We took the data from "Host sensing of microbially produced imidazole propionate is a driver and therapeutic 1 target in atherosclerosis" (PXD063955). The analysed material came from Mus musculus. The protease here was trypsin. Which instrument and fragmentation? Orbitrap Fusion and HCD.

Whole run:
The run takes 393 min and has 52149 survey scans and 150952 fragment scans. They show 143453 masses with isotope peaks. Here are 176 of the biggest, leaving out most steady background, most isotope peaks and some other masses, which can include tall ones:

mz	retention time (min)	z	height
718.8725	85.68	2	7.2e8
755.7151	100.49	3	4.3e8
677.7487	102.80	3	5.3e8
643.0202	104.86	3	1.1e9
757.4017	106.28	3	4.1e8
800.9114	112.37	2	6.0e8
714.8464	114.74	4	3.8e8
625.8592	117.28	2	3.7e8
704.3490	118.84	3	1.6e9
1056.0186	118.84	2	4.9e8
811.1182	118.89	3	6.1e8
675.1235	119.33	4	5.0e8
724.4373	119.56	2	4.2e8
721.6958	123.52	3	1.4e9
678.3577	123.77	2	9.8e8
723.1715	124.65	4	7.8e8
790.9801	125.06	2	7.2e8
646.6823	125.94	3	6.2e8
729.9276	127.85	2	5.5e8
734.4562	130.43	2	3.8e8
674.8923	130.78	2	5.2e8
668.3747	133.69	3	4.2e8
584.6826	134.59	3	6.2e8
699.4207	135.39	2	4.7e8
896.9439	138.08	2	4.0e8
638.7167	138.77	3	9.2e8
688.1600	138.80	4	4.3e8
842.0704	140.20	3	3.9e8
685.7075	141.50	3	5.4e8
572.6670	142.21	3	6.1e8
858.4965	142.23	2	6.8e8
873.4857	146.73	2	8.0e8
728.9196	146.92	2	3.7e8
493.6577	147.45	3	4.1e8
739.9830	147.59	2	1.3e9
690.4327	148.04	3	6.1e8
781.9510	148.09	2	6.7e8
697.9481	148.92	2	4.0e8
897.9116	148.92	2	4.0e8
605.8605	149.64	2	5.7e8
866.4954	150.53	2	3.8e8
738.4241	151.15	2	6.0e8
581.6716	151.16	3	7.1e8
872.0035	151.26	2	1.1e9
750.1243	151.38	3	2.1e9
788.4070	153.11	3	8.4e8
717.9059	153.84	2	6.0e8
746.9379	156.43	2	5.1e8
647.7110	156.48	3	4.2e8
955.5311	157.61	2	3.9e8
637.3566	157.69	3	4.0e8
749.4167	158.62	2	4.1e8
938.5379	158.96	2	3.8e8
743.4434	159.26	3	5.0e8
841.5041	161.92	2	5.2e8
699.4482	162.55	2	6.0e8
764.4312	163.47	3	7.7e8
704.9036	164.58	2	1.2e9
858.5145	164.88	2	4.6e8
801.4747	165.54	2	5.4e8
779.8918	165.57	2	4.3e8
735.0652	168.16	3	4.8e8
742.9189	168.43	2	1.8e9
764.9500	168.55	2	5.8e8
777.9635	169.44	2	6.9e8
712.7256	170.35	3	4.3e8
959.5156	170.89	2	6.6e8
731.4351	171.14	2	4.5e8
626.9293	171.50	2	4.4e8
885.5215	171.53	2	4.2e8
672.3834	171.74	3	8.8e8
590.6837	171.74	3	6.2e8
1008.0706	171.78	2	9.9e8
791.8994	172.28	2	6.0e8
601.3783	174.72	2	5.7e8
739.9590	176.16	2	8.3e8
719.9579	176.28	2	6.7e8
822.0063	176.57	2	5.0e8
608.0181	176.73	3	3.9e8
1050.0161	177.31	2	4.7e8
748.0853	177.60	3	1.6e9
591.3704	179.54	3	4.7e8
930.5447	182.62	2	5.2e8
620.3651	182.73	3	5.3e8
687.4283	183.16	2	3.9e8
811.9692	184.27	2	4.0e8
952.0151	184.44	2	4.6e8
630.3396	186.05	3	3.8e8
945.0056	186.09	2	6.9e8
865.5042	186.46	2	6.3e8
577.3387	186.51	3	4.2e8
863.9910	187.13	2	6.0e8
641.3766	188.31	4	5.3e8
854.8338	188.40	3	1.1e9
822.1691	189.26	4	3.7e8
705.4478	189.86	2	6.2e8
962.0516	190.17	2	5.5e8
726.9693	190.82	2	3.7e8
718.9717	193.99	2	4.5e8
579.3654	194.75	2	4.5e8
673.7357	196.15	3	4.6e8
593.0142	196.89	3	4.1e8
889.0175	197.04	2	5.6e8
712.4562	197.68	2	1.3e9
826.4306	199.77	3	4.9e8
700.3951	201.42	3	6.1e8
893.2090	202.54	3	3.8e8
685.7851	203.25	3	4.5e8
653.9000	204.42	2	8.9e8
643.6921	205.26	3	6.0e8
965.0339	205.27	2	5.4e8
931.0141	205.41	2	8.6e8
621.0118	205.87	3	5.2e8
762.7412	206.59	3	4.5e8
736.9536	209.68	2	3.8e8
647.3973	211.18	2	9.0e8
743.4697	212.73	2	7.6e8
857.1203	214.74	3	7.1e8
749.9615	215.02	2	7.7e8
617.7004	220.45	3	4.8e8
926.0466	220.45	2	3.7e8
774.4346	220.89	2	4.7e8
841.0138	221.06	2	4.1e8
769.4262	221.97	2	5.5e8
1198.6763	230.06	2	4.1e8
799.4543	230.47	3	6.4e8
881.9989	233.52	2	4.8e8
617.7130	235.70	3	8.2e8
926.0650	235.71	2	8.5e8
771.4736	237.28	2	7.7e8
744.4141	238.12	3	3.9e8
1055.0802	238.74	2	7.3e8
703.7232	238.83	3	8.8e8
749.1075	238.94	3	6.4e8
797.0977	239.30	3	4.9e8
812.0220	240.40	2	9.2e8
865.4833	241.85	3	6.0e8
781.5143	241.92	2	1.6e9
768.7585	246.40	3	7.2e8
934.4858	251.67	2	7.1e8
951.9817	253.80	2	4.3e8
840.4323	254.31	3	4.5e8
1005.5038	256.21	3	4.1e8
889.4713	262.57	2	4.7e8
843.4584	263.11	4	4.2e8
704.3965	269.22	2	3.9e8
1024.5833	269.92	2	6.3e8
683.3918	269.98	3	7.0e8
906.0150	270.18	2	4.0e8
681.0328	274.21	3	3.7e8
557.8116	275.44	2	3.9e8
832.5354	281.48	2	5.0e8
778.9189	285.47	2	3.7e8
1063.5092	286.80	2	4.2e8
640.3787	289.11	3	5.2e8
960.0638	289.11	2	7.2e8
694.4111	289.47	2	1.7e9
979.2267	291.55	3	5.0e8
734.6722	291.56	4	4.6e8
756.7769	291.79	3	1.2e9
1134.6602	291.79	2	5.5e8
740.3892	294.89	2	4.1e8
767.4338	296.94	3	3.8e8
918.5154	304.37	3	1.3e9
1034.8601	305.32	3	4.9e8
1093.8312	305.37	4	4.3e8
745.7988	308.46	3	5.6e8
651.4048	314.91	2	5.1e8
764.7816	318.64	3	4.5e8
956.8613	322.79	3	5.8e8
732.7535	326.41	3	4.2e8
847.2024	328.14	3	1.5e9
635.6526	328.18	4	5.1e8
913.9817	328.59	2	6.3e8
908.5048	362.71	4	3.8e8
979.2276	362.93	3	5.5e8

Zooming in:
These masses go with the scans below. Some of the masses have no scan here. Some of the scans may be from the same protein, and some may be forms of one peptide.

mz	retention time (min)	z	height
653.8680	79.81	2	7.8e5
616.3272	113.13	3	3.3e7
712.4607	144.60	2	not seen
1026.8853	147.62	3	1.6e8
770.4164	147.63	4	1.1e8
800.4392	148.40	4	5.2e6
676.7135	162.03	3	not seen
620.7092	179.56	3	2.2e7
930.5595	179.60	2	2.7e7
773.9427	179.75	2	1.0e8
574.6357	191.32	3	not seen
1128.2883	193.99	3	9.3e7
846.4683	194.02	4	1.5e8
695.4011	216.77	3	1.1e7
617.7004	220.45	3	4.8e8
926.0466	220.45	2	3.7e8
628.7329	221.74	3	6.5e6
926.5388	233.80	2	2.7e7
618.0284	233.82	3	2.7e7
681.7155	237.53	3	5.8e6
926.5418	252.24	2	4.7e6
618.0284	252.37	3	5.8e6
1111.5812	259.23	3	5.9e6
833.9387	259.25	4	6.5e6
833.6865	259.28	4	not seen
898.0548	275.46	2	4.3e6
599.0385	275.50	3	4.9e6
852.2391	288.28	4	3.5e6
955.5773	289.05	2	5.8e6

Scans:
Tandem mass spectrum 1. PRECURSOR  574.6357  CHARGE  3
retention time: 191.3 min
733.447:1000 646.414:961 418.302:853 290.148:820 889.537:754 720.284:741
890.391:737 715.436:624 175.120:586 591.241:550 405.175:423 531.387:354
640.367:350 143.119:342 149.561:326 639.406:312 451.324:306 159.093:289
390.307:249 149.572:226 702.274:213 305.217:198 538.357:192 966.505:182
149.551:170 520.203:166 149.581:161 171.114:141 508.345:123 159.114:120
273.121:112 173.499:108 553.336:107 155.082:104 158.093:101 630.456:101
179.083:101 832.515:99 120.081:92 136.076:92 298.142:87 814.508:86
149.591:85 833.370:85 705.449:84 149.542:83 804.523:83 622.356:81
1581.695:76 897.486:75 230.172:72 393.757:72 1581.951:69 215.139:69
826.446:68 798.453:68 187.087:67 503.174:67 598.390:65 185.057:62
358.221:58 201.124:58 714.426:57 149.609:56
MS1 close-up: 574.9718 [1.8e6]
Assignments: [(175.120, "y1 +R"), (290.148, "y2 +D"), (405.175, "y3 +D"), (520.203, "y4 +D"), (591.241, "y5 +A"), (720.284, "y6 +E"), (833.370, "y7 +I"), (890.391, "y8 +G"), (418.302, "b1 +(+304.21)-I"), (531.387, "b2 +L"), (646.414, "b3 +D"), (733.447, "b4 +S"), (832.515, "b5 +V"), (889.537, "b6 +G"), (158.093, "y1-NH3"), (273.121, "y2-NH3"), (503.174, "y4-NH3"), (702.274, "y6-H2O"), (715.436, "b4-H2O"), (814.508, "b5-H2O"), (390.307, "a1"), (705.449, "a4"), (804.523, "a5"), (143.119, "internal GI-CO"), (171.114, "internal GI"), (305.217, "cleaved tag")]
Call: (+304.21)-ILDSVGIEADDDR (confidence 99%)
Source protein: Large ribosomal subunit protein P2 (Rplp2, P99027)

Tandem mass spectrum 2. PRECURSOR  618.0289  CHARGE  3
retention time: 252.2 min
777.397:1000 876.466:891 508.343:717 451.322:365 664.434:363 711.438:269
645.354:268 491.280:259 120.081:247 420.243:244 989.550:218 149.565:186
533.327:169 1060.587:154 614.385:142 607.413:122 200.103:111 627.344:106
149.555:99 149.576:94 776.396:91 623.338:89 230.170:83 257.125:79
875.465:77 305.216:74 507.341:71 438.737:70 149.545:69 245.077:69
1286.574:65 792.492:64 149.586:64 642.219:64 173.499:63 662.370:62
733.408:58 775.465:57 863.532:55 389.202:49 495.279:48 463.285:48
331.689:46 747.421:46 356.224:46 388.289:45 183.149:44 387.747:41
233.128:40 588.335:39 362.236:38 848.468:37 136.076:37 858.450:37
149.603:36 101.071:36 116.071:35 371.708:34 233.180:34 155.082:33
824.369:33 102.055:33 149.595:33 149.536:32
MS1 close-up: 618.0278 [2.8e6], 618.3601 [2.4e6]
Assignments: [(451.322, "y1 +K(+304.21)"), (508.343, "y2 +G"), (607.413, "y3 +V"), (664.434, "y4 +G"), (792.492, "y5 +Q"), (863.532, "y6 +A"), (420.243, "b1 +(+304.21)-N(+0.98)"), (533.327, "b2 +I"), (662.370, "b3 +E"), (777.397, "b4 +D"), (876.466, "b5 +V"), (989.550, "b6 +I"), (1060.587, "b7 +A"), (775.465, "y5-NH3"), (858.450, "b5-H2O"), (848.468, "a5"), (200.103, "internal AQ"), (245.077, "internal ED"), (257.125, "internal AQG"), (101.071, "Imm-Q"), (102.055, "Imm-E"), (305.216, "cleaved tag")]
Call: (+304.21)-N(+0.98)IEDVIAQGVGK(+304.21) (confidence 99%)
Source protein: Large ribosomal subunit protein P2 (Rplp2, P99027)

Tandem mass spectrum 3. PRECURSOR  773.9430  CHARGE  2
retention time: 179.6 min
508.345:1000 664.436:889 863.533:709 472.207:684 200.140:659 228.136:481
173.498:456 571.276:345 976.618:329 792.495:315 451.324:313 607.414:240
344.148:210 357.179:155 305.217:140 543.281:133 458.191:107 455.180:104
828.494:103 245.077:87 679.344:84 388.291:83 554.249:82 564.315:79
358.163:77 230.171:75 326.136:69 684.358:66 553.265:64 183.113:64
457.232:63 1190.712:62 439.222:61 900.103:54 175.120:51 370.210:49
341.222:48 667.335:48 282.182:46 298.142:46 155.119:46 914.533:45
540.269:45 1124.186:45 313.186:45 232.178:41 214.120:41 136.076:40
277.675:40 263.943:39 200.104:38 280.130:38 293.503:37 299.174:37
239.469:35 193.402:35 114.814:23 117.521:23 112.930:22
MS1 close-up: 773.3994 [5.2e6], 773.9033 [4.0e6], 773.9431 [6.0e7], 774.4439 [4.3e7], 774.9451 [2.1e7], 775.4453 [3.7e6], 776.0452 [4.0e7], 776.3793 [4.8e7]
Compared with scan 2, the neutral mass is about 305.19 Da lighter. Recurring here: that scan's y1, y2, y3, y4, y5 and y6. Moved by the same mass: scan 2's b2 to 228.136, b3 to 357.179, b4 to 472.207, b5 to 571.276, b6 to 684.358.
Assignments: [(451.324, "y1 +K(+304.21)"), (508.345, "y2 +G"), (607.414, "y3 +V"), (664.436, "y4 +G"), (792.495, "y5 +Q"), (863.533, "y6 +A"), (976.618, "y7 +I"), (1190.712, "y9 +DV"), (228.136, "b2 +NI"), (357.179, "b3 +E"), (472.207, "b4 +D"), (571.276, "b5 +V"), (684.358, "b6 +I"), (455.180, "b4-NH3"), (553.265, "b5-H2O"), (554.249, "b5-NH3"), (667.335, "b6-NH3"), (200.140, "a2"), (543.281, "a5"), (200.104, "internal AQ"), (214.120, "internal GVG"), (245.077, "internal ED"), (313.186, "internal IAQ"), (326.136, "internal EDV-H2O"), (344.148, "internal EDV"), (358.163, "internal IED"), (370.210, "internal IAQG"), (457.232, "internal IEDV"), (305.217, "cleaved tag")]
Call: NIEDVIAQGVGK(+304.21) (confidence 99%)
Source protein: Large ribosomal subunit protein P2 (Rplp2, P99027)

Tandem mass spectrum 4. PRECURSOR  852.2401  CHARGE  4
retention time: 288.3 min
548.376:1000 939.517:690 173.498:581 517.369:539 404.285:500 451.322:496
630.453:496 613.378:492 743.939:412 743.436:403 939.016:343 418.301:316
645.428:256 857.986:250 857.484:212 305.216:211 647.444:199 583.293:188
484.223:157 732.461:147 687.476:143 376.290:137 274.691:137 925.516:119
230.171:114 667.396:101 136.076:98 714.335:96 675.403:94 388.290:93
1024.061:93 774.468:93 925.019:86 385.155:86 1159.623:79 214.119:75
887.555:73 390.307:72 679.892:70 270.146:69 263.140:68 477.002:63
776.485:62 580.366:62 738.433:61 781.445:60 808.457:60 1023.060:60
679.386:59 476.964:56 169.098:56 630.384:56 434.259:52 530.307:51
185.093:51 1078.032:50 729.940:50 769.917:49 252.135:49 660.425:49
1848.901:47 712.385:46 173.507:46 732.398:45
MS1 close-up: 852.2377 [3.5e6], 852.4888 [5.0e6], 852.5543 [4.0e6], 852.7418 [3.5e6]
Assignments: [(451.322, "y1 +K(+304.21)"), (548.376, "y2 +P"), (274.691, "y2++"), (647.444, "y3 +V"), (418.301, "b1 +(+304.21)-L"), (630.384, "b3 +PD"), (613.378, "b5++ +YK(+304.21)"), (743.436, "b7++ +PY"), (857.484, "b9++ +PM"), (939.016, "b10++ +Y"), (1023.060, "b12++ +PA"), (390.307, "a1"), (252.135, "internal PAT-H2O"), (270.146, "internal PAT"), (808.457, "internal PDYK(+304.21)"), (136.076, "Imm-Y"), (305.216, "cleaved tag"), (743.939, "b7++ M+1"), (857.986, "b9++ M+1"), (939.517, "b10++ M+1")]
Call: (+304.21)-LPDYK(+304.21)PYPMYPATTSLVNVVPK(+304.21) (confidence 99%)
Source protein: Cyclin-dependent kinase 5 (Cdk5, P49615)
Apparently also in the isolation window: (+304.21)-ELQVLDGANIQSIMASEK(+304.21)/3 at m/z 852.14, with y2 580.366, y3 667.396, b3 675.403, y4 738.433, b4 774.468, b5 887.555

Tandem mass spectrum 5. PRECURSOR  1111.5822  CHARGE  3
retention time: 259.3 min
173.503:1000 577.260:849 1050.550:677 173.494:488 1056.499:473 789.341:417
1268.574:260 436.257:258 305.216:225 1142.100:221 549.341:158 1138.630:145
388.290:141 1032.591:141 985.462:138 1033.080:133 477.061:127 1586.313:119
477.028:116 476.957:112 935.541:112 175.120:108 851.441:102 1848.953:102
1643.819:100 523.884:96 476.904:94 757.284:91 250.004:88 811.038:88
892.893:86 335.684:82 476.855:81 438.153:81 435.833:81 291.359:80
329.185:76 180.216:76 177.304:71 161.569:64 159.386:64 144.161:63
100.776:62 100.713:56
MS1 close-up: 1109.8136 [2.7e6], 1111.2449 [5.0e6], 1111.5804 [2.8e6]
Assignments: [(175.120, "y1 +R"), (577.260, "y5"), (789.341, "y7 +PN(+0.98)"), (985.462, "y9 +PV"), (1056.499, "y10 +A"), (1268.574, "y12 +PD"), (436.257, "b1 +(+304.21)-M"), (549.341, "b2 +I"), (1050.550, "b7"), (1032.591, "b13++"), (1138.630, "b15++ +PD"), (305.216, "cleaved tag")]
Call: (+304.21)-MISEGLDPELLEK(+304.21)PDAPVPN(+0.98)GESER as its M+1 isotope (confidence 80%)
Source protein: WASH complex subunit 3 (Washc3, Q9CR27), if the peptide is right

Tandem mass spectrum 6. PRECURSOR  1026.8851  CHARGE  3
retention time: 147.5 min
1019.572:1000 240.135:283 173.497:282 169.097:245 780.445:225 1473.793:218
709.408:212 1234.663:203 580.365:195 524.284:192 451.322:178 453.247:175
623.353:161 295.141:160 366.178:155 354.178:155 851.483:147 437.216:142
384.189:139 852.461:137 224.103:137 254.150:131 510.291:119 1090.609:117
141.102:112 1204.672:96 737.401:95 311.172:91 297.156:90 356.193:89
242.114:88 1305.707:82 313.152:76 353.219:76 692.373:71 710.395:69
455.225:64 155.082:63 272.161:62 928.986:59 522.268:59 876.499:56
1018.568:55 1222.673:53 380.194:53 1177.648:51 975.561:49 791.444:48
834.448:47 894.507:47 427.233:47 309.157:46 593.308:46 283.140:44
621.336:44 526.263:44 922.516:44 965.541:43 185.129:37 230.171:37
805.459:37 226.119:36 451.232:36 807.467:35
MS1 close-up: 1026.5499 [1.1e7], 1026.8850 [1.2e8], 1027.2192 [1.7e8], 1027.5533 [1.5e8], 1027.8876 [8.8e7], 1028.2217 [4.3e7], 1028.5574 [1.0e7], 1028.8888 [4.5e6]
Assignments: [(451.322, "y1 +K(+304.21)"), (580.365, "y2 +E"), (709.408, "y3 +E"), (780.445, "y4 +A"), (851.483, "y5 +A"), (922.516, "y6 +A"), (1019.572, "y7 +P"), (510.291, "y7++"), (1090.609, "y8 +A"), (1177.648, "y9 +S"), (1234.663, "y10 +G"), (1305.707, "y11 +A"), (1473.793, "y13 +PA"), (737.401, "y13++"), (928.986, "y18++"), (185.129, "b2 +LA"), (272.161, "b3 +S"), (894.507, "b11"), (1222.673, "b15"), (834.448, "y5-NH3"), (453.247, "y6-NH3++"), (254.150, "b3-H2O"), (353.219, "b4-H2O"), (805.459, "b10-H2O"), (876.499, "b11-H2O"), (975.561, "b12-H2O"), (1204.672, "b15-H2O"), (141.102, "internal PA-CO"), (155.082, "internal PG"), (169.097, "internal PA"), (224.103, "internal PGS-H2O"), (226.119, "internal PAG"), (240.135, "internal AAP"), (242.114, "internal PGS"), (283.140, "internal PAGG"), (297.156, "internal AAPG"), (311.172, "internal AAPA"), (313.152, "internal APGS"), (354.178, "internal PAGGA"), (384.189, "internal PGSAA"), (455.225, "internal PAAGSA")]
Call: LASVPAGGAVAVSAAPGSAAPAAGSAPAAAEEK(+304.21) (confidence 99%)
Source protein: Large ribosomal subunit protein P2 (Rplp2, P99027)

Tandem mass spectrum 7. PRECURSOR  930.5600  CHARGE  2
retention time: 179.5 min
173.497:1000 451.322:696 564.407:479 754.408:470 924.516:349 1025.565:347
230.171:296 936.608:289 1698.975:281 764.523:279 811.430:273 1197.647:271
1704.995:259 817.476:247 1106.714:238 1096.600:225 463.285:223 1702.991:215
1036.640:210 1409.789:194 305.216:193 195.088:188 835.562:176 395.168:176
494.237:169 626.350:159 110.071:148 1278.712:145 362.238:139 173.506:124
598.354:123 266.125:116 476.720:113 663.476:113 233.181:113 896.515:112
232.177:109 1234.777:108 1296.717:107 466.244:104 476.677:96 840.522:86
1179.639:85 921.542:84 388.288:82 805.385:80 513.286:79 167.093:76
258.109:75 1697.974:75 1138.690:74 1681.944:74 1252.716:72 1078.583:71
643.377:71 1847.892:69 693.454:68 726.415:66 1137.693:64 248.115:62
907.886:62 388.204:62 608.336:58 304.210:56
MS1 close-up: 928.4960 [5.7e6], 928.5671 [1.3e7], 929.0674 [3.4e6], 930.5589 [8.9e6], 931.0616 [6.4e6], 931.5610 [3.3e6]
Assignments: [(451.322, "y1 +K(+304.21)"), (564.407, "y2 +L"), (663.476, "y3 +V"), (764.523, "y4 +T"), (835.562, "y5 +A"), (936.608, "y6 +T"), (1106.714, "y8 +GL"), (1234.777, "y9 +Q"), (362.238, "b1 +(+304.21)-G"), (463.285, "b2 +T"), (626.350, "b3 +Y"), (754.408, "b4 +Q"), (811.430, "b5 +G"), (924.516, "b6 +L"), (1025.565, "b7 +T"), (1096.600, "b8 +A"), (1197.647, "b9 +T"), (1296.717, "b10 +V"), (608.336, "b3-H2O"), (1078.583, "b8-H2O"), (1179.639, "b9-H2O"), (1278.712, "b10-H2O"), (598.354, "a3"), (726.415, "a4"), (896.515, "a6"), (305.216, "cleaved tag")]
Call: (+304.21)-GTYQGLTATVLK(+304.21) (confidence 99%)
Source protein: Tricarboxylate transport protein, mitochondrial (Slc25a1, Q8JZU2)

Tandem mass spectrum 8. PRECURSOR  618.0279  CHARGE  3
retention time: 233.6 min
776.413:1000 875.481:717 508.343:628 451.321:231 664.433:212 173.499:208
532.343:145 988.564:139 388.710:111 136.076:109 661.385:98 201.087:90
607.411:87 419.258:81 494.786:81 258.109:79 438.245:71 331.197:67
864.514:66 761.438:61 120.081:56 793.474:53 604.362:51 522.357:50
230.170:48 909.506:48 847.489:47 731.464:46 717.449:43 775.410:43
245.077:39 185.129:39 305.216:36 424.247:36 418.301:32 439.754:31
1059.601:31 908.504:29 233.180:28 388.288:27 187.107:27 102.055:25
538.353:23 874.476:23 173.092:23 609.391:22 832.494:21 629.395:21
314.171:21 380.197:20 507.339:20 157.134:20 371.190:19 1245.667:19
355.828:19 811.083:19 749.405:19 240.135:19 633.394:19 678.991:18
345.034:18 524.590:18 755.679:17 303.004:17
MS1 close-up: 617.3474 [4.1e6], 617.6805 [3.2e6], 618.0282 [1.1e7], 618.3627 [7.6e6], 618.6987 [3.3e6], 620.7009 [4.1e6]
Same precursor as scan 2, but 19 min earlier. A modification may sit on another residue here, which would move the fragments between the two sites. Recurring here: that scan's y1, y2, y3 and y4.
Assignments: [(451.321, "y1 +K(+304.21)"), (508.343, "y2 +G"), (607.411, "y3 +V"), (664.433, "y4 +G"), (793.474, "y5 +Q(+0.98)"), (864.514, "y6 +A"), (419.258, "b1 +(+304.21)-N"), (532.343, "b2 +I"), (661.385, "b3 +E"), (776.413, "b4 +D"), (875.481, "b5 +V"), (988.564, "b6 +I"), (1059.601, "b7 +A"), (1245.667, "b9 +Q(+0.98)G"), (847.489, "y6-NH3"), (424.247, "y6-NH3++"), (633.394, "a3"), (157.134, "internal IA-CO"), (173.092, "internal AQ(+0.98)-CO"), (185.129, "internal IA"), (201.087, "internal AQ(+0.98)"), (245.077, "internal ED"), (258.109, "internal AQ(+0.98)G"), (314.171, "internal IAQ(+0.98)"), (371.190, "internal IAQ(+0.98)G"), (102.055, "Imm-E"), (305.216, "cleaved tag")]
Call: (+304.21)-NIEDVIAQ(+0.98)GVGK(+304.21) (confidence 99%)
Source protein: Large ribosomal subunit protein P2 (Rplp2, P99027)

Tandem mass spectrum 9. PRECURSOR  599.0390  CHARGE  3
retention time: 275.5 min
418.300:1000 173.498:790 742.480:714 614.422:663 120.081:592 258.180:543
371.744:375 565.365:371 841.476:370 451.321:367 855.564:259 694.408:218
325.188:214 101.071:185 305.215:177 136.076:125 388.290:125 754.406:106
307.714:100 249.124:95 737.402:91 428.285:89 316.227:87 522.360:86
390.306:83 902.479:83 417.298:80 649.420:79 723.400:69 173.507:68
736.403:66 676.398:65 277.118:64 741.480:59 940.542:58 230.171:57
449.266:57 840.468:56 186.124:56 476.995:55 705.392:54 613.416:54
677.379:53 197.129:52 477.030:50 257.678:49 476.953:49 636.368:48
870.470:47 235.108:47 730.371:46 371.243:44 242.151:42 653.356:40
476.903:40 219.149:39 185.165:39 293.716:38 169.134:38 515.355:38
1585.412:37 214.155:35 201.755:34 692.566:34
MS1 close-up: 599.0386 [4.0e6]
Assignments: [(451.321, "y1 +K(+304.21)"), (565.365, "y2 +N"), (694.408, "y3 +E"), (841.476, "y4 +F"), (940.542, "y5 +V"), (418.300, "b1 +(+304.21)-I"), (515.355, "b2 +P"), (614.422, "b3 +V"), (742.480, "b4 +Q"), (855.564, "b5 +L"), (676.398, "y3-H2O"), (677.379, "y3-NH3"), (390.306, "a1"), (169.134, "internal PV-CO"), (197.129, "internal PV"), (214.155, "internal QL-CO"), (242.151, "internal QL"), (249.124, "internal FE-CO"), (277.118, "internal FE"), (325.188, "internal PVQ"), (101.071, "Imm-Q"), (120.081, "Imm-F"), (305.215, "cleaved tag")]
Call: (+304.21)-IPVQLVFENK(+304.21) (confidence 99%)
Source protein: CD109 antigen (Cd109, Q8R422)

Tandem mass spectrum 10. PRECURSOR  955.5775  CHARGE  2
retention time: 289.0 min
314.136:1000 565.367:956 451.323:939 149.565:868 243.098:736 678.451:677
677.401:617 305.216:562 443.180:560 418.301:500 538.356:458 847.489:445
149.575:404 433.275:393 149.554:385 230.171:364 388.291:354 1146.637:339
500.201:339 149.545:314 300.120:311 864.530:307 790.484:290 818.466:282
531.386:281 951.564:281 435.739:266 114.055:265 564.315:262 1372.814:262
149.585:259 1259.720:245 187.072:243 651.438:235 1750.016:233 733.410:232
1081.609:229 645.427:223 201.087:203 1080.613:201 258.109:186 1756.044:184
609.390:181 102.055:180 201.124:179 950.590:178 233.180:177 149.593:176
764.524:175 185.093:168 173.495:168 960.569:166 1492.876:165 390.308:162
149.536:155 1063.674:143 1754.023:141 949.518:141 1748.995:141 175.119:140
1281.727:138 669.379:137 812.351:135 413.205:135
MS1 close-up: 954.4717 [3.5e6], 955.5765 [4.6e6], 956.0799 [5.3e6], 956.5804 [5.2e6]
Assignments: [(451.323, "y1 +K(+304.21)"), (538.356, "y2 +S"), (651.438, "y3 +I"), (764.524, "y4 +L"), (950.590, "y6 +GE"), (1063.674, "y7 +L"), (1492.876, "y11"), (418.301, "b1 +(+304.21)-L"), (531.386, "b2 +L"), (645.427, "b3 +N"), (847.489, "b5 +SD"), (960.569, "b6 +L"), (1146.637, "b8 +GE"), (1259.720, "b9 +L"), (1372.814, "b10 +I"), (390.308, "a1"), (102.055, "Imm-E"), (305.216, "cleaved tag")]
Call: (+304.21)-LLNSDLGELISK(+304.21) (confidence 99%)
Source protein: Focal adhesion kinase 1 (Ptk2, P34152)

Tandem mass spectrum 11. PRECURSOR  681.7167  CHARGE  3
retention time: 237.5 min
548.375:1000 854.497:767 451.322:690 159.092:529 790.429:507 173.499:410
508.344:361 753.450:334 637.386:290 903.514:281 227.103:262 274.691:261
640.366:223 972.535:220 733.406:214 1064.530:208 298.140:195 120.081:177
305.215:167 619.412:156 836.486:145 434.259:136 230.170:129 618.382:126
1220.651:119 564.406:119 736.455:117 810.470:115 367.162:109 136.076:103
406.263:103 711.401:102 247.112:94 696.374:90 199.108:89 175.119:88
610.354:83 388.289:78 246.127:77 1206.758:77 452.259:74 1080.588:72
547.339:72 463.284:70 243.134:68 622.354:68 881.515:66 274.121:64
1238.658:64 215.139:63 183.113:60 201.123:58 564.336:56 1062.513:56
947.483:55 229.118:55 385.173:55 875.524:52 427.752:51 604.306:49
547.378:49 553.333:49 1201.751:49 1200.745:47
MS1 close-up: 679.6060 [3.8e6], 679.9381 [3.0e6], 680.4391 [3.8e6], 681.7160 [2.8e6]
Assignments: [(451.322, "y1 +K(+304.21)"), (548.375, "y2 +P"), (274.691, "y2++"), (619.412, "y3 +A"), (406.263, "b1 +(+304.21)-T"), (553.333, "b2 +F"), (640.366, "b3 +S"), (753.450, "b4 +L"), (854.497, "b5 +T"), (1080.588, "b7 +PE"), (1238.658, "b9 +AS"), (622.354, "b3-H2O"), (836.486, "b5-H2O"), (1220.651, "b9-H2O"), (183.113, "internal SL-H2O"), (199.108, "internal TP"), (201.123, "internal SL"), (215.139, "internal LT"), (227.103, "internal PE"), (274.121, "internal SW"), (298.140, "internal PEA"), (385.173, "internal PEAS"), (120.081, "Imm-F"), (159.092, "Imm-W"), (305.215, "cleaved tag")]
Call: (+304.21)-TFSLTPEASWAPK(+304.21) (confidence 99%)
Source protein: CD109 antigen (Cd109, Q8R422)

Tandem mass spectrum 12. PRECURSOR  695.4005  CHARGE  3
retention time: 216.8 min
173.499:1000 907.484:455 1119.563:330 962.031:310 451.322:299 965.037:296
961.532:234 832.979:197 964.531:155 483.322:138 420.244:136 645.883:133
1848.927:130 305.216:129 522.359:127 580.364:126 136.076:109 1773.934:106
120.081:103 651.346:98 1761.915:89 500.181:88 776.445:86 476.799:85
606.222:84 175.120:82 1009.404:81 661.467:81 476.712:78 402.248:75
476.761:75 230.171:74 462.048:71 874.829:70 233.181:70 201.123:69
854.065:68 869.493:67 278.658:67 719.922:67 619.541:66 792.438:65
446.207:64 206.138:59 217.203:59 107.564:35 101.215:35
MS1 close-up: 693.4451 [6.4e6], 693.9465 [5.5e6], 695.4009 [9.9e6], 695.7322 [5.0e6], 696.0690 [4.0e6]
Assignments: [(175.120, "y1 +R"), (402.248, "y4 +GIG"), (907.484, "y8"), (1119.563, "y10 +PD"), (832.979, "y12++ +IK(+304.21)"), (420.244, "b1 +(+304.21)-D"), (483.322, "b3++ +IK(+304.21)"), (719.922, "b7++"), (776.445, "b8++ +L"), (120.081, "Imm-F"), (305.216, "cleaved tag")]
Call: (+304.21)-DIK(+304.21)PDNFLMGIGR (confidence 99%)
Source protein: Casein kinase I isoform alpha (Csnk1a1, Q8BK63)

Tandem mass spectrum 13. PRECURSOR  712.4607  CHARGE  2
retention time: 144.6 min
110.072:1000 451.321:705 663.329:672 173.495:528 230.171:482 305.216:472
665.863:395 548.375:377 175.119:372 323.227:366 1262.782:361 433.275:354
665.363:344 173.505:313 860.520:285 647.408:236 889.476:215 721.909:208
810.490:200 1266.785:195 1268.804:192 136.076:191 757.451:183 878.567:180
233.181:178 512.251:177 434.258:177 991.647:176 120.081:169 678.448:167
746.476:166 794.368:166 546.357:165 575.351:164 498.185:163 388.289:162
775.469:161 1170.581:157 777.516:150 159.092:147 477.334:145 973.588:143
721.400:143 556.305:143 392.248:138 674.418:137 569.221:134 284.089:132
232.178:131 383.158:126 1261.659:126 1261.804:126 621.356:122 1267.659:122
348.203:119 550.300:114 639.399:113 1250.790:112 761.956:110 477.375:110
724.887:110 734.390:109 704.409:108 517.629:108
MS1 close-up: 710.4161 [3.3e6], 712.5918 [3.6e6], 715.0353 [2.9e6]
Assignments: [(451.321, "y1 +K(+304.21)"), (678.448, "y3 +NL"), (777.516, "y4 +V"), (878.567, "y5 +T"), (991.647, "y6 +L"), (433.275, "b1 +(+304.21)-Q"), (546.357, "b2 +L"), (647.408, "b3 +T"), (746.476, "b4 +V"), (860.520, "b5 +N"), (305.216, "cleaved tag")]
Call: (+304.21)-QLTVNLK(+304.21) (confidence 99%)
Source protein: CD109 antigen (Cd109, Q8R422)

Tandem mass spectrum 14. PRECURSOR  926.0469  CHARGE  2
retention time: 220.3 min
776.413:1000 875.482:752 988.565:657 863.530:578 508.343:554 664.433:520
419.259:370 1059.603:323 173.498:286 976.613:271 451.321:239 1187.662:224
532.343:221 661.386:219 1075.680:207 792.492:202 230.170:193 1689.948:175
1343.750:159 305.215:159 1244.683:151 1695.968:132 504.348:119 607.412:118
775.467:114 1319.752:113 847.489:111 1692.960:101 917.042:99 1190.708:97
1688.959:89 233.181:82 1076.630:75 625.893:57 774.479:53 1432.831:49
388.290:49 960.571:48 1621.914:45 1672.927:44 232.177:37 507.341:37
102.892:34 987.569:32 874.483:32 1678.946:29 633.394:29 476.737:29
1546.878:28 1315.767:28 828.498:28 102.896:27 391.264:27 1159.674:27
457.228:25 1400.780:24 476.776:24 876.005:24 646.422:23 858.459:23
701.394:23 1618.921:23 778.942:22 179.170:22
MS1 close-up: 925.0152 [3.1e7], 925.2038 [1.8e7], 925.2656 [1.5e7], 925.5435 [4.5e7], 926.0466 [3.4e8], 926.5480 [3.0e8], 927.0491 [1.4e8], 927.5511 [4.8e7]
Against scan 3, this peptide measures about 304.21 Da heavier. Recurring here: scan 3's y1, y2, y3, y4, y5, y6, y7 and y9. Shifted by that mass: that scan's b2 to 532.343, b3 to 661.386, b4 to 776.413, b5 to 875.482, b6 to 988.565.
Assignments: [(451.321, "y1 +K(+304.21)"), (508.343, "y2 +G"), (607.412, "y3 +V"), (664.433, "y4 +G"), (792.492, "y5 +Q"), (863.530, "y6 +A"), (976.613, "y7 +I"), (1075.680, "y8 +V"), (1190.708, "y9 +D"), (1319.752, "y10 +E"), (1432.831, "y11 +I"), (419.259, "b1 +(+304.21)-N"), (532.343, "b2 +I"), (661.386, "b3 +E"), (776.413, "b4 +D"), (875.482, "b5 +V"), (988.565, "b6 +I"), (1059.603, "b7 +A"), (1187.662, "b8 +Q"), (1244.683, "b9 +G"), (1343.750, "b10 +V"), (1400.780, "b11 +G"), (646.422, "y4-H2O"), (775.467, "y5-NH3"), (858.459, "b5-NH3"), (391.264, "a1"), (504.348, "a2"), (633.394, "a3"), (847.489, "a5"), (960.571, "a6"), (1159.674, "a8"), (917.042, "p-H2O++"), (457.228, "internal IEDV"), (305.215, "cleaved tag")]
Call: (+304.21)-NIEDVIAQGVGK(+304.21) (confidence 99%)
Source protein: Large ribosomal subunit protein P2 (Rplp2, P99027)

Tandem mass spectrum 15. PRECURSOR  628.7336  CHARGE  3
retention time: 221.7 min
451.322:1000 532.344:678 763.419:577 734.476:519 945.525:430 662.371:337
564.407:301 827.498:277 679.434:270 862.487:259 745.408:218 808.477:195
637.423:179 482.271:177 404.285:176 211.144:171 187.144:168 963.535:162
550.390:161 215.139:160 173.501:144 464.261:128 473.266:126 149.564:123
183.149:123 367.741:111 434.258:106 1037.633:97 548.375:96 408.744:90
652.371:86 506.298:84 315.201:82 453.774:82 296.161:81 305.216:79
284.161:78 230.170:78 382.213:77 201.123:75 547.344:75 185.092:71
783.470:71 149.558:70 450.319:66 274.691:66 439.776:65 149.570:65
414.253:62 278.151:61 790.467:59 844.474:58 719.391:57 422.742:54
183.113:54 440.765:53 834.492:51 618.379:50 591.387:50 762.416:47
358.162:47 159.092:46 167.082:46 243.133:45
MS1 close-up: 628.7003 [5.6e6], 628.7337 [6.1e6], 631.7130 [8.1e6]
Assignments: [(451.322, "y1 +K(+304.21)"), (550.390, "y2 +V"), (637.423, "y3 +S"), (734.476, "y4 +P"), (367.741, "y4++"), (404.285, "b1 +(+304.21)-V"), (532.344, "b2 +Q"), (827.498, "b5 +PPT"), (1037.633, "b7 +PL"), (278.151, "internal PPT-H2O"), (284.161, "internal PSV"), (296.161, "internal PPT"), (506.298, "internal PPTPL"), (305.216, "cleaved tag")]
Call: (+304.21)-VQPPTPLLPSVK(+304.21) (confidence 99%)
Source protein: Bromodomain-containing protein 4 (Brd4, Q9ESU6)
Apparently also in the isolation window: (+304.21)-ELDTVTLEDIK(+304.21)/3 at m/z 628.70, with b2 547.344, y2 564.407, b3 662.371, y3 679.434, b4 763.419, y4 808.477, b5 862.487, b6 963.535

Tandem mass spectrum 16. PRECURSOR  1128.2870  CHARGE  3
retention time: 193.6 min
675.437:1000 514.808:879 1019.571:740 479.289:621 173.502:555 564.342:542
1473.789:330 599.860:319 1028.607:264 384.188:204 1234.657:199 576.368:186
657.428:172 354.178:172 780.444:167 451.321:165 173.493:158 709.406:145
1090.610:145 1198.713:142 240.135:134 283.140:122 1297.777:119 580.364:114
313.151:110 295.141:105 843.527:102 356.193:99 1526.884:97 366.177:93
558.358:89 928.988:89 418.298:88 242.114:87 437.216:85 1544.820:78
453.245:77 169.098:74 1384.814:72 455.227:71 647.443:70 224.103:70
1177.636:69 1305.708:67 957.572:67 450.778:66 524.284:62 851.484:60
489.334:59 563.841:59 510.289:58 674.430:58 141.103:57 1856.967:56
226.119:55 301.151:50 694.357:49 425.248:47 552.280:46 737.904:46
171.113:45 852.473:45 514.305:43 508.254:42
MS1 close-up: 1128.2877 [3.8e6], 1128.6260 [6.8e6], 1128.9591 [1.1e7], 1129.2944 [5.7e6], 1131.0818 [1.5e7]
Compared with scan 6, the neutral mass is about 304.21 Da heavier. The peaks in common include scan 6's y7, y7++, y8, y9, y10, y11, y13 and y18++. Moved by the same mass: scan 6's b2 to 489.334, b3 to 576.368, b11 to 1198.713, b15 to 1526.884.
Assignments: [(451.321, "y1 +K(+304.21)"), (580.364, "y2 +E"), (709.406, "y3 +E"), (780.444, "y4 +A"), (851.484, "y5 +A"), (1019.571, "y7 +PA"), (510.289, "y7++"), (1090.610, "y8 +A"), (1177.636, "y9 +S"), (1234.657, "y10 +G"), (1305.708, "y11 +A"), (1473.789, "y13 +PA"), (1544.820, "y14 +A"), (1856.967, "y18"), (928.988, "y18++"), (418.298, "b1 +(+304.21)-L"), (489.334, "b2 +A"), (576.368, "b3 +S"), (675.437, "b4 +V"), (843.527, "b6 +PA"), (957.572, "b8 +GG"), (1028.607, "b9 +A"), (1198.713, "b11 +VA"), (1297.777, "b12 +V"), (1384.814, "b13 +S"), (1526.884, "b15 +AA"), (453.245, "y6-NH3++"), (558.358, "b3-H2O"), (657.428, "b4-H2O"), (647.443, "a4"), (141.103, "internal PA-CO"), (169.098, "internal PA"), (171.113, "internal AV"), (224.103, "internal PGS-H2O"), (226.119, "internal PAG"), (240.135, "internal AAP"), (242.114, "internal PGS"), (283.140, "internal PAGG"), (313.151, "internal APGS"), (354.178, "internal PAGGA"), (384.188, "internal PGSAA"), (455.227, "internal PAAGSA")]
Call: (+304.21)-LASVPAGGAVAVSAAPGSAAPAAGSAPAAAEEK(+304.21) (confidence 99%)
Source protein: Large ribosomal subunit protein P2 (Rplp2, P99027)

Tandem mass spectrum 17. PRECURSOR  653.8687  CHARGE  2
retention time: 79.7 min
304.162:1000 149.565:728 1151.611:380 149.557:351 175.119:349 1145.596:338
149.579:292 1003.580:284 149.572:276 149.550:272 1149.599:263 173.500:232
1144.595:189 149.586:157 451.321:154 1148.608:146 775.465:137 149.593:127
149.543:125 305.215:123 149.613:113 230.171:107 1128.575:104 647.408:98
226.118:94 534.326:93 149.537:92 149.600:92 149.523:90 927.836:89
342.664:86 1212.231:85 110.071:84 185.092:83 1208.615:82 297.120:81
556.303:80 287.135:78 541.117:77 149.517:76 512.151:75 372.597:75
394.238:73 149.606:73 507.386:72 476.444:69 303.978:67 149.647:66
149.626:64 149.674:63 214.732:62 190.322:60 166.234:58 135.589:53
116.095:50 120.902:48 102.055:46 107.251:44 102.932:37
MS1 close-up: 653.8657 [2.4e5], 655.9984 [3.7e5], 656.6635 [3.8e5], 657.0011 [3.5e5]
Assignments: [(175.119, "y1 +R"), (304.162, "y2 +E"), (534.326, "b2 +(+304.21)-TQ"), (647.408, "b3 +L"), (775.465, "b4 +Q"), (1003.580, "b6 +LD"), (287.135, "y2-NH3"), (102.055, "Imm-E"), (305.215, "cleaved tag")]
Call: (+304.21)-TQLQLDER (confidence 60%)
Source protein: Tricarboxylate transport protein, mitochondrial (Slc25a1, Q8JZU2), if the peptide is right

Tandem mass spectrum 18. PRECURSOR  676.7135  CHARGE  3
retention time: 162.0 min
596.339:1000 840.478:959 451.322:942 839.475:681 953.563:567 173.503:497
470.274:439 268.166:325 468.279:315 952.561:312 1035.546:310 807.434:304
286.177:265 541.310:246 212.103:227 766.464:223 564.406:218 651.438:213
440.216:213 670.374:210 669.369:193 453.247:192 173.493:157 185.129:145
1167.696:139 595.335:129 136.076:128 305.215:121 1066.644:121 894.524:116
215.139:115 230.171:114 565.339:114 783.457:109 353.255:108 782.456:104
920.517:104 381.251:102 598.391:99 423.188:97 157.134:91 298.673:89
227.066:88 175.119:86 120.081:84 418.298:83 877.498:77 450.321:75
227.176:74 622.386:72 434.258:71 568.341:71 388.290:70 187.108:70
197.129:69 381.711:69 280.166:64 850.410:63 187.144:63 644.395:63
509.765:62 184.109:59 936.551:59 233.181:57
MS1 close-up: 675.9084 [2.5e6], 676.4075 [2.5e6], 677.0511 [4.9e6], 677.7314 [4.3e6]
Assignments: [(451.322, "y1 +K(+304.21)"), (564.406, "y2 +I"), (651.438, "y3 +S"), (766.464, "y4 +D"), (894.524, "y5 +Q"), (468.279, "b1 +(+304.21)-Y"), (596.339, "b2 +Q"), (807.434, "b4 +PN"), (920.517, "b5 +I"), (1035.546, "b6 +D"), (877.498, "y5-NH3"), (568.341, "a2"), (440.216, "internal PNID"), (453.247, "internal QPNI"), (136.076, "Imm-Y"), (305.215, "cleaved tag")]
Call: (+304.21)-YQPNIDVQDSIK(+304.21) (confidence 99%)
Source protein: CD109 antigen (Cd109, Q8R422)

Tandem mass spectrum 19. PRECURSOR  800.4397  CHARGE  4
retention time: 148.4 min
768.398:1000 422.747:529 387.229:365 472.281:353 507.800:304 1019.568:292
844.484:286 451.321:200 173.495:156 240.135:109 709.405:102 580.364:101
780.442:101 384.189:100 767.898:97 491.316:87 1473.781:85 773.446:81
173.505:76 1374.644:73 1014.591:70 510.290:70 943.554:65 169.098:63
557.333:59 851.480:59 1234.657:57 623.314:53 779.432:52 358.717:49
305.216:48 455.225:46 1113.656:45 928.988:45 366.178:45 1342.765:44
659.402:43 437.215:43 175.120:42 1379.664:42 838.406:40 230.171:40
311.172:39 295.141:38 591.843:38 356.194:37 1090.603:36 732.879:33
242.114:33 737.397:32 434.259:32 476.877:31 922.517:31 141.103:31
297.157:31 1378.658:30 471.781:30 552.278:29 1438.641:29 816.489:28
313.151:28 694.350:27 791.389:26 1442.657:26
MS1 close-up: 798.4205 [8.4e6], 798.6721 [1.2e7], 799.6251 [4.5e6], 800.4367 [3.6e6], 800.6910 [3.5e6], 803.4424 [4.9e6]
Against scan 6, the neutral mass is about 120.10 Da heavier. Recurring here: scan 6's y6, y7, y7++, y8, y10, y13, y13++ and y18++. Shifted by that mass: that scan's b11 to 1014.591 (b9 here), b15 to 1342.765 (b13 here).
Assignments: [(451.321, "y1 +K(+304.21)"), (580.364, "y2 +E"), (709.405, "y3 +E"), (780.442, "y4 +A"), (851.480, "y5 +A"), (922.517, "y6 +A"), (1019.568, "y7 +P"), (510.290, "y7++"), (1090.603, "y8 +A"), (1234.657, "y10 +GS"), (1473.781, "y13 +PAA"), (737.397, "y13++"), (928.988, "y18++"), (491.316, "b2 +(+304.21)-SV"), (659.402, "b4 +PA"), (773.446, "b6 +GG"), (844.484, "b7 +A"), (943.554, "b8 +V"), (1014.591, "b9 +A"), (1113.656, "b10 +V"), (1342.765, "b13 +SAA"), (816.489, "a7"), (240.135, "internal AAP"), (242.114, "internal PGS"), (297.157, "internal AAPG"), (311.172, "internal AAPA"), (313.151, "internal APGS"), (384.189, "internal PGSAA"), (455.225, "internal PAAGSA"), (305.216, "cleaved tag")]
Call: (+304.21)-SVPAGGAVAVSAAPGSAAPAAGSAPAAAEEK(+304.21) (confidence 99%)
Source protein: Large ribosomal subunit protein P2 (Rplp2, P99027)

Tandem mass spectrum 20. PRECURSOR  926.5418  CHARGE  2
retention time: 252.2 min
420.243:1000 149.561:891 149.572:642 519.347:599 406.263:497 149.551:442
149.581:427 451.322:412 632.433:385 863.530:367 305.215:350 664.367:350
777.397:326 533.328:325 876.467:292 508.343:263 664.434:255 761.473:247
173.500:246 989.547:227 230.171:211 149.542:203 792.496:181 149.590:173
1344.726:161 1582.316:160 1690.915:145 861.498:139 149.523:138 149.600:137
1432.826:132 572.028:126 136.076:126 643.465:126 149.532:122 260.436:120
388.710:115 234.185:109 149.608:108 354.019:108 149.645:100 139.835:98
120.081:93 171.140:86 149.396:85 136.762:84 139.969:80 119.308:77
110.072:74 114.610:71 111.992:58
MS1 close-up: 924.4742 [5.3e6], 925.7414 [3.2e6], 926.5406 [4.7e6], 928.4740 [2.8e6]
The same neutral mass as scan 2, in a different charge state and at about the same time. Recurring here: that scan's b4, b5, b6, y1, y2, y4, y5 and y6.
Assignments: [(451.322, "y1 +K(+304.21)"), (508.343, "y2 +G"), (664.434, "y4 +GV"), (792.496, "y5 +Q"), (863.530, "y6 +A"), (1432.826, "y11"), (420.243, "b1 +(+304.21)-N(+0.98)"), (533.328, "b2 +I"), (777.397, "b4 +ED"), (876.467, "b5 +V"), (989.547, "b6 +I"), (1344.726, "b10"), (305.215, "cleaved tag")]
Call: (+304.21)-N(+0.98)IEDVIAQGVGK(+304.21) (confidence 99%)
Source protein: Large ribosomal subunit protein P2 (Rplp2, P99027)

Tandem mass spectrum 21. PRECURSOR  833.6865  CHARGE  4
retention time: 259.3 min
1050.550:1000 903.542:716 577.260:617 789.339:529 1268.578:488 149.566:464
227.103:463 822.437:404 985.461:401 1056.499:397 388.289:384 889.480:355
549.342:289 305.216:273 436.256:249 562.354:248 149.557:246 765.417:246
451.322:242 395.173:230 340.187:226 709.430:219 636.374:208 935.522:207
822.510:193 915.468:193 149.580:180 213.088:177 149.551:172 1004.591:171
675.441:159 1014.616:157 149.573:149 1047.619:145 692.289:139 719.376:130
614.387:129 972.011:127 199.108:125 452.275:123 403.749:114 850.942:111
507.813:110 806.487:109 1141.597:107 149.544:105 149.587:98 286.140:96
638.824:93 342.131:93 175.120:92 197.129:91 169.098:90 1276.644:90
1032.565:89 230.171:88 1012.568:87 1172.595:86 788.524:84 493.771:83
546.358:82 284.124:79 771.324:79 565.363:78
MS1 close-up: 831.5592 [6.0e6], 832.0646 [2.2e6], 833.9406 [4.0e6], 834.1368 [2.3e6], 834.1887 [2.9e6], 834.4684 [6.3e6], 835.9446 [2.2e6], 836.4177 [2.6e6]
Assignments: [(175.120, "y1 +R"), (577.260, "y5"), (692.289, "y6 +N(+0.98)"), (789.339, "y7 +P"), (395.173, "y7++"), (985.461, "y9 +PV"), (1056.499, "y10 +A"), (1268.578, "y12 +PD"), (850.942, "y13++ +K(+304.21)"), (915.468, "y14++ +E"), (972.011, "y15++ +L"), (1141.597, "y18++ +PEL"), (436.256, "b1 +(+304.21)-M"), (549.342, "b2 +I"), (636.374, "b3 +S"), (765.417, "b4 +E"), (822.437, "b5 +G"), (935.522, "b6 +L"), (1050.550, "b7 +D"), (1276.644, "b9 +PE"), (771.324, "y7-H2O"), (169.098, "internal AP"), (197.129, "internal PV"), (199.108, "internal PE-CO"), (213.088, "internal DP"), (227.103, "internal PE"), (284.124, "internal PDA"), (286.140, "internal GLD"), (340.187, "internal PEL"), (342.131, "internal DPE"), (562.354, "internal EK(+304.21)"), (675.441, "internal LEK(+304.21)"), (788.524, "internal LLEK(+304.21)"), (1014.616, "internal PELLEK(+304.21)"), (305.216, "cleaved tag")]
Call: (+304.21)-MISEGLDPELLEK(+304.21)PDAPVPN(+0.98)GESER (confidence 99%)
Source protein: WASH complex subunit 3 (Washc3, Q9CR27)

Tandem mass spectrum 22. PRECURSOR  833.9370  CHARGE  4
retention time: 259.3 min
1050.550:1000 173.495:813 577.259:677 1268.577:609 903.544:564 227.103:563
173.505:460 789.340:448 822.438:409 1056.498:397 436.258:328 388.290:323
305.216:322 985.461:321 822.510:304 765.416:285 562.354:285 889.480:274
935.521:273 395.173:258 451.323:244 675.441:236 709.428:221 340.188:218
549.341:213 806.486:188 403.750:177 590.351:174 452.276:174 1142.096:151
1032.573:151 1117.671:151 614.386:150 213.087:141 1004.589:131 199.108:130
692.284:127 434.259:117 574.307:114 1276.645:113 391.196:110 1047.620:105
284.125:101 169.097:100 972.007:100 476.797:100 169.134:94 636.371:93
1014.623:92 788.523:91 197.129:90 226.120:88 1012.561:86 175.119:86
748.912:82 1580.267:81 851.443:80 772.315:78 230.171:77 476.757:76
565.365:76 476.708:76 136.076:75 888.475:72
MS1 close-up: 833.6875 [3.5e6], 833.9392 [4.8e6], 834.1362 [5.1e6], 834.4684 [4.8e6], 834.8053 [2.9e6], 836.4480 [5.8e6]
Assignments: [(175.119, "y1 +R"), (391.196, "y3 +SE"), (577.259, "y5 +GE"), (692.284, "y6 +N(+0.98)"), (789.340, "y7 +P"), (395.173, "y7++"), (985.461, "y9 +PV"), (1056.498, "y10 +A"), (1268.577, "y12 +PD"), (972.007, "y15++ +LEK(+304.21)"), (436.258, "b1 +(+304.21)-M"), (549.341, "b2 +I"), (636.371, "b3 +S"), (765.416, "b4 +E"), (822.438, "b5 +G"), (935.521, "b6 +L"), (1050.550, "b7 +D"), (1276.645, "b9 +PE"), (772.315, "y7-NH3"), (169.097, "internal AP"), (169.134, "internal PV-CO"), (197.129, "internal PV"), (199.108, "internal PE-CO"), (213.087, "internal DP"), (227.103, "internal PE"), (284.125, "internal PDA"), (340.188, "internal PEL"), (562.354, "internal EK(+304.21)"), (675.441, "internal LEK(+304.21)"), (788.523, "internal LLEK(+304.21)"), (1014.623, "internal PELLEK(+304.21)"), (305.216, "cleaved tag")]
Call: (+304.21)-MISEGLDPELLEK(+304.21)PDAPVPN(+0.98)GESER as its M+1 isotope (confidence 90%)
Source protein: WASH complex subunit 3 (Washc3, Q9CR27)

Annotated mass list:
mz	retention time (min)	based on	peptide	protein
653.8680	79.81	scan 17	(+304.21)-TQLQLDER (uncertain)	Slc25a1, if the peptide is right
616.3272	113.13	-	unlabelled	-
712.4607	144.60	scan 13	(+304.21)-QLTVNLK(+304.21)	Cd109
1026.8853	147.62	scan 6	LASVPAGGAVAVSAAPGSAAPAAGSAPAAAEEK(+304.21)	Rplp2
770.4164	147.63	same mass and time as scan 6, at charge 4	LASVPAGGAVAVSAAPGSAAPAAGSAPAAAEEK(+304.21)	Rplp2
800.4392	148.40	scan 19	(+304.21)-SVPAGGAVAVSAAPGSAAPAAGSAPAAAEEK(+304.21)	Rplp2
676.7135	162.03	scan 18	(+304.21)-YQPNIDVQDSIK(+304.21)	Cd109
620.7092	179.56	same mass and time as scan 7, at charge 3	(+304.21)-GTYQGLTATVLK(+304.21)	Slc25a1
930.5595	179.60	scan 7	(+304.21)-GTYQGLTATVLK(+304.21)	Slc25a1
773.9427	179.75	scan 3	NIEDVIAQGVGK(+304.21)	Rplp2
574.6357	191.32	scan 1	(+304.21)-ILDSVGIEADDDR	Rplp2
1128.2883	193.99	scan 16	(+304.21)-LASVPAGGAVAVSAAPGSAAPAAGSAPAAAEEK(+304.21)	Rplp2
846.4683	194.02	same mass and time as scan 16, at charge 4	(+304.21)-LASVPAGGAVAVSAAPGSAAPAAGSAPAAAEEK(+304.21)	Rplp2
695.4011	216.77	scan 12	(+304.21)-DIK(+304.21)PDNFLMGIGR	Csnk1a1
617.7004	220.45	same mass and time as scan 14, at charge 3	(+304.21)-NIEDVIAQGVGK(+304.21)	Rplp2
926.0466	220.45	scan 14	(+304.21)-NIEDVIAQGVGK(+304.21)	Rplp2
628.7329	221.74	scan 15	(+304.21)-VQPPTPLLPSVK(+304.21)	Brd4
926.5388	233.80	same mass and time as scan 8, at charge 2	(+304.21)-NIEDVIAQ(+0.98)GVGK(+304.21)	Rplp2
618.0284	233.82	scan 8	(+304.21)-NIEDVIAQ(+0.98)GVGK(+304.21)	Rplp2
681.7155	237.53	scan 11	(+304.21)-TFSLTPEASWAPK(+304.21)	Cd109
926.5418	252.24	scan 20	(+304.21)-N(+0.98)IEDVIAQGVGK(+304.21)	Rplp2
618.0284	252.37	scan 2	(+304.21)-N(+0.98)IEDVIAQGVGK(+304.21)	Rplp2
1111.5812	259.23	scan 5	(+304.21)-MISEGLDPELLEK(+304.21)PDAPVPN(+0.98)GESER as its M+1 isotope (uncertain)	Washc3, if the peptide is right
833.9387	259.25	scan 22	(+304.21)-MISEGLDPELLEK(+304.21)PDAPVPN(+0.98)GESER as its M+1 isotope	Washc3
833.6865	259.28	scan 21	(+304.21)-MISEGLDPELLEK(+304.21)PDAPVPN(+0.98)GESER	Washc3
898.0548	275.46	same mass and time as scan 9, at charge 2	(+304.21)-IPVQLVFENK(+304.21)	Cd109
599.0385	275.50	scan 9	(+304.21)-IPVQLVFENK(+304.21)	Cd109
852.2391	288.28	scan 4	(+304.21)-LPDYK(+304.21)PYPMYPATTSLVNVVPK(+304.21)	Cdk5
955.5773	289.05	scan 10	(+304.21)-LLNSDLGELISK(+304.21)	Ptk2

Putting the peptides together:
- Scans 1, 2, 3, 6, 8, 14, 16, 19 and 20: 4 peptides of Large ribosomal subunit protein P2 (Rplp2, P99027). These scans cover residues 26-38 and 50-94 of its 115 residues.
- Scans 9, 11, 13 and 18: 4 peptides of CD109 antigen (Cd109, Q8R422). These scans cover residues 518-530, 551-560, 946-952 and 1064-1075 of its 1442 residues.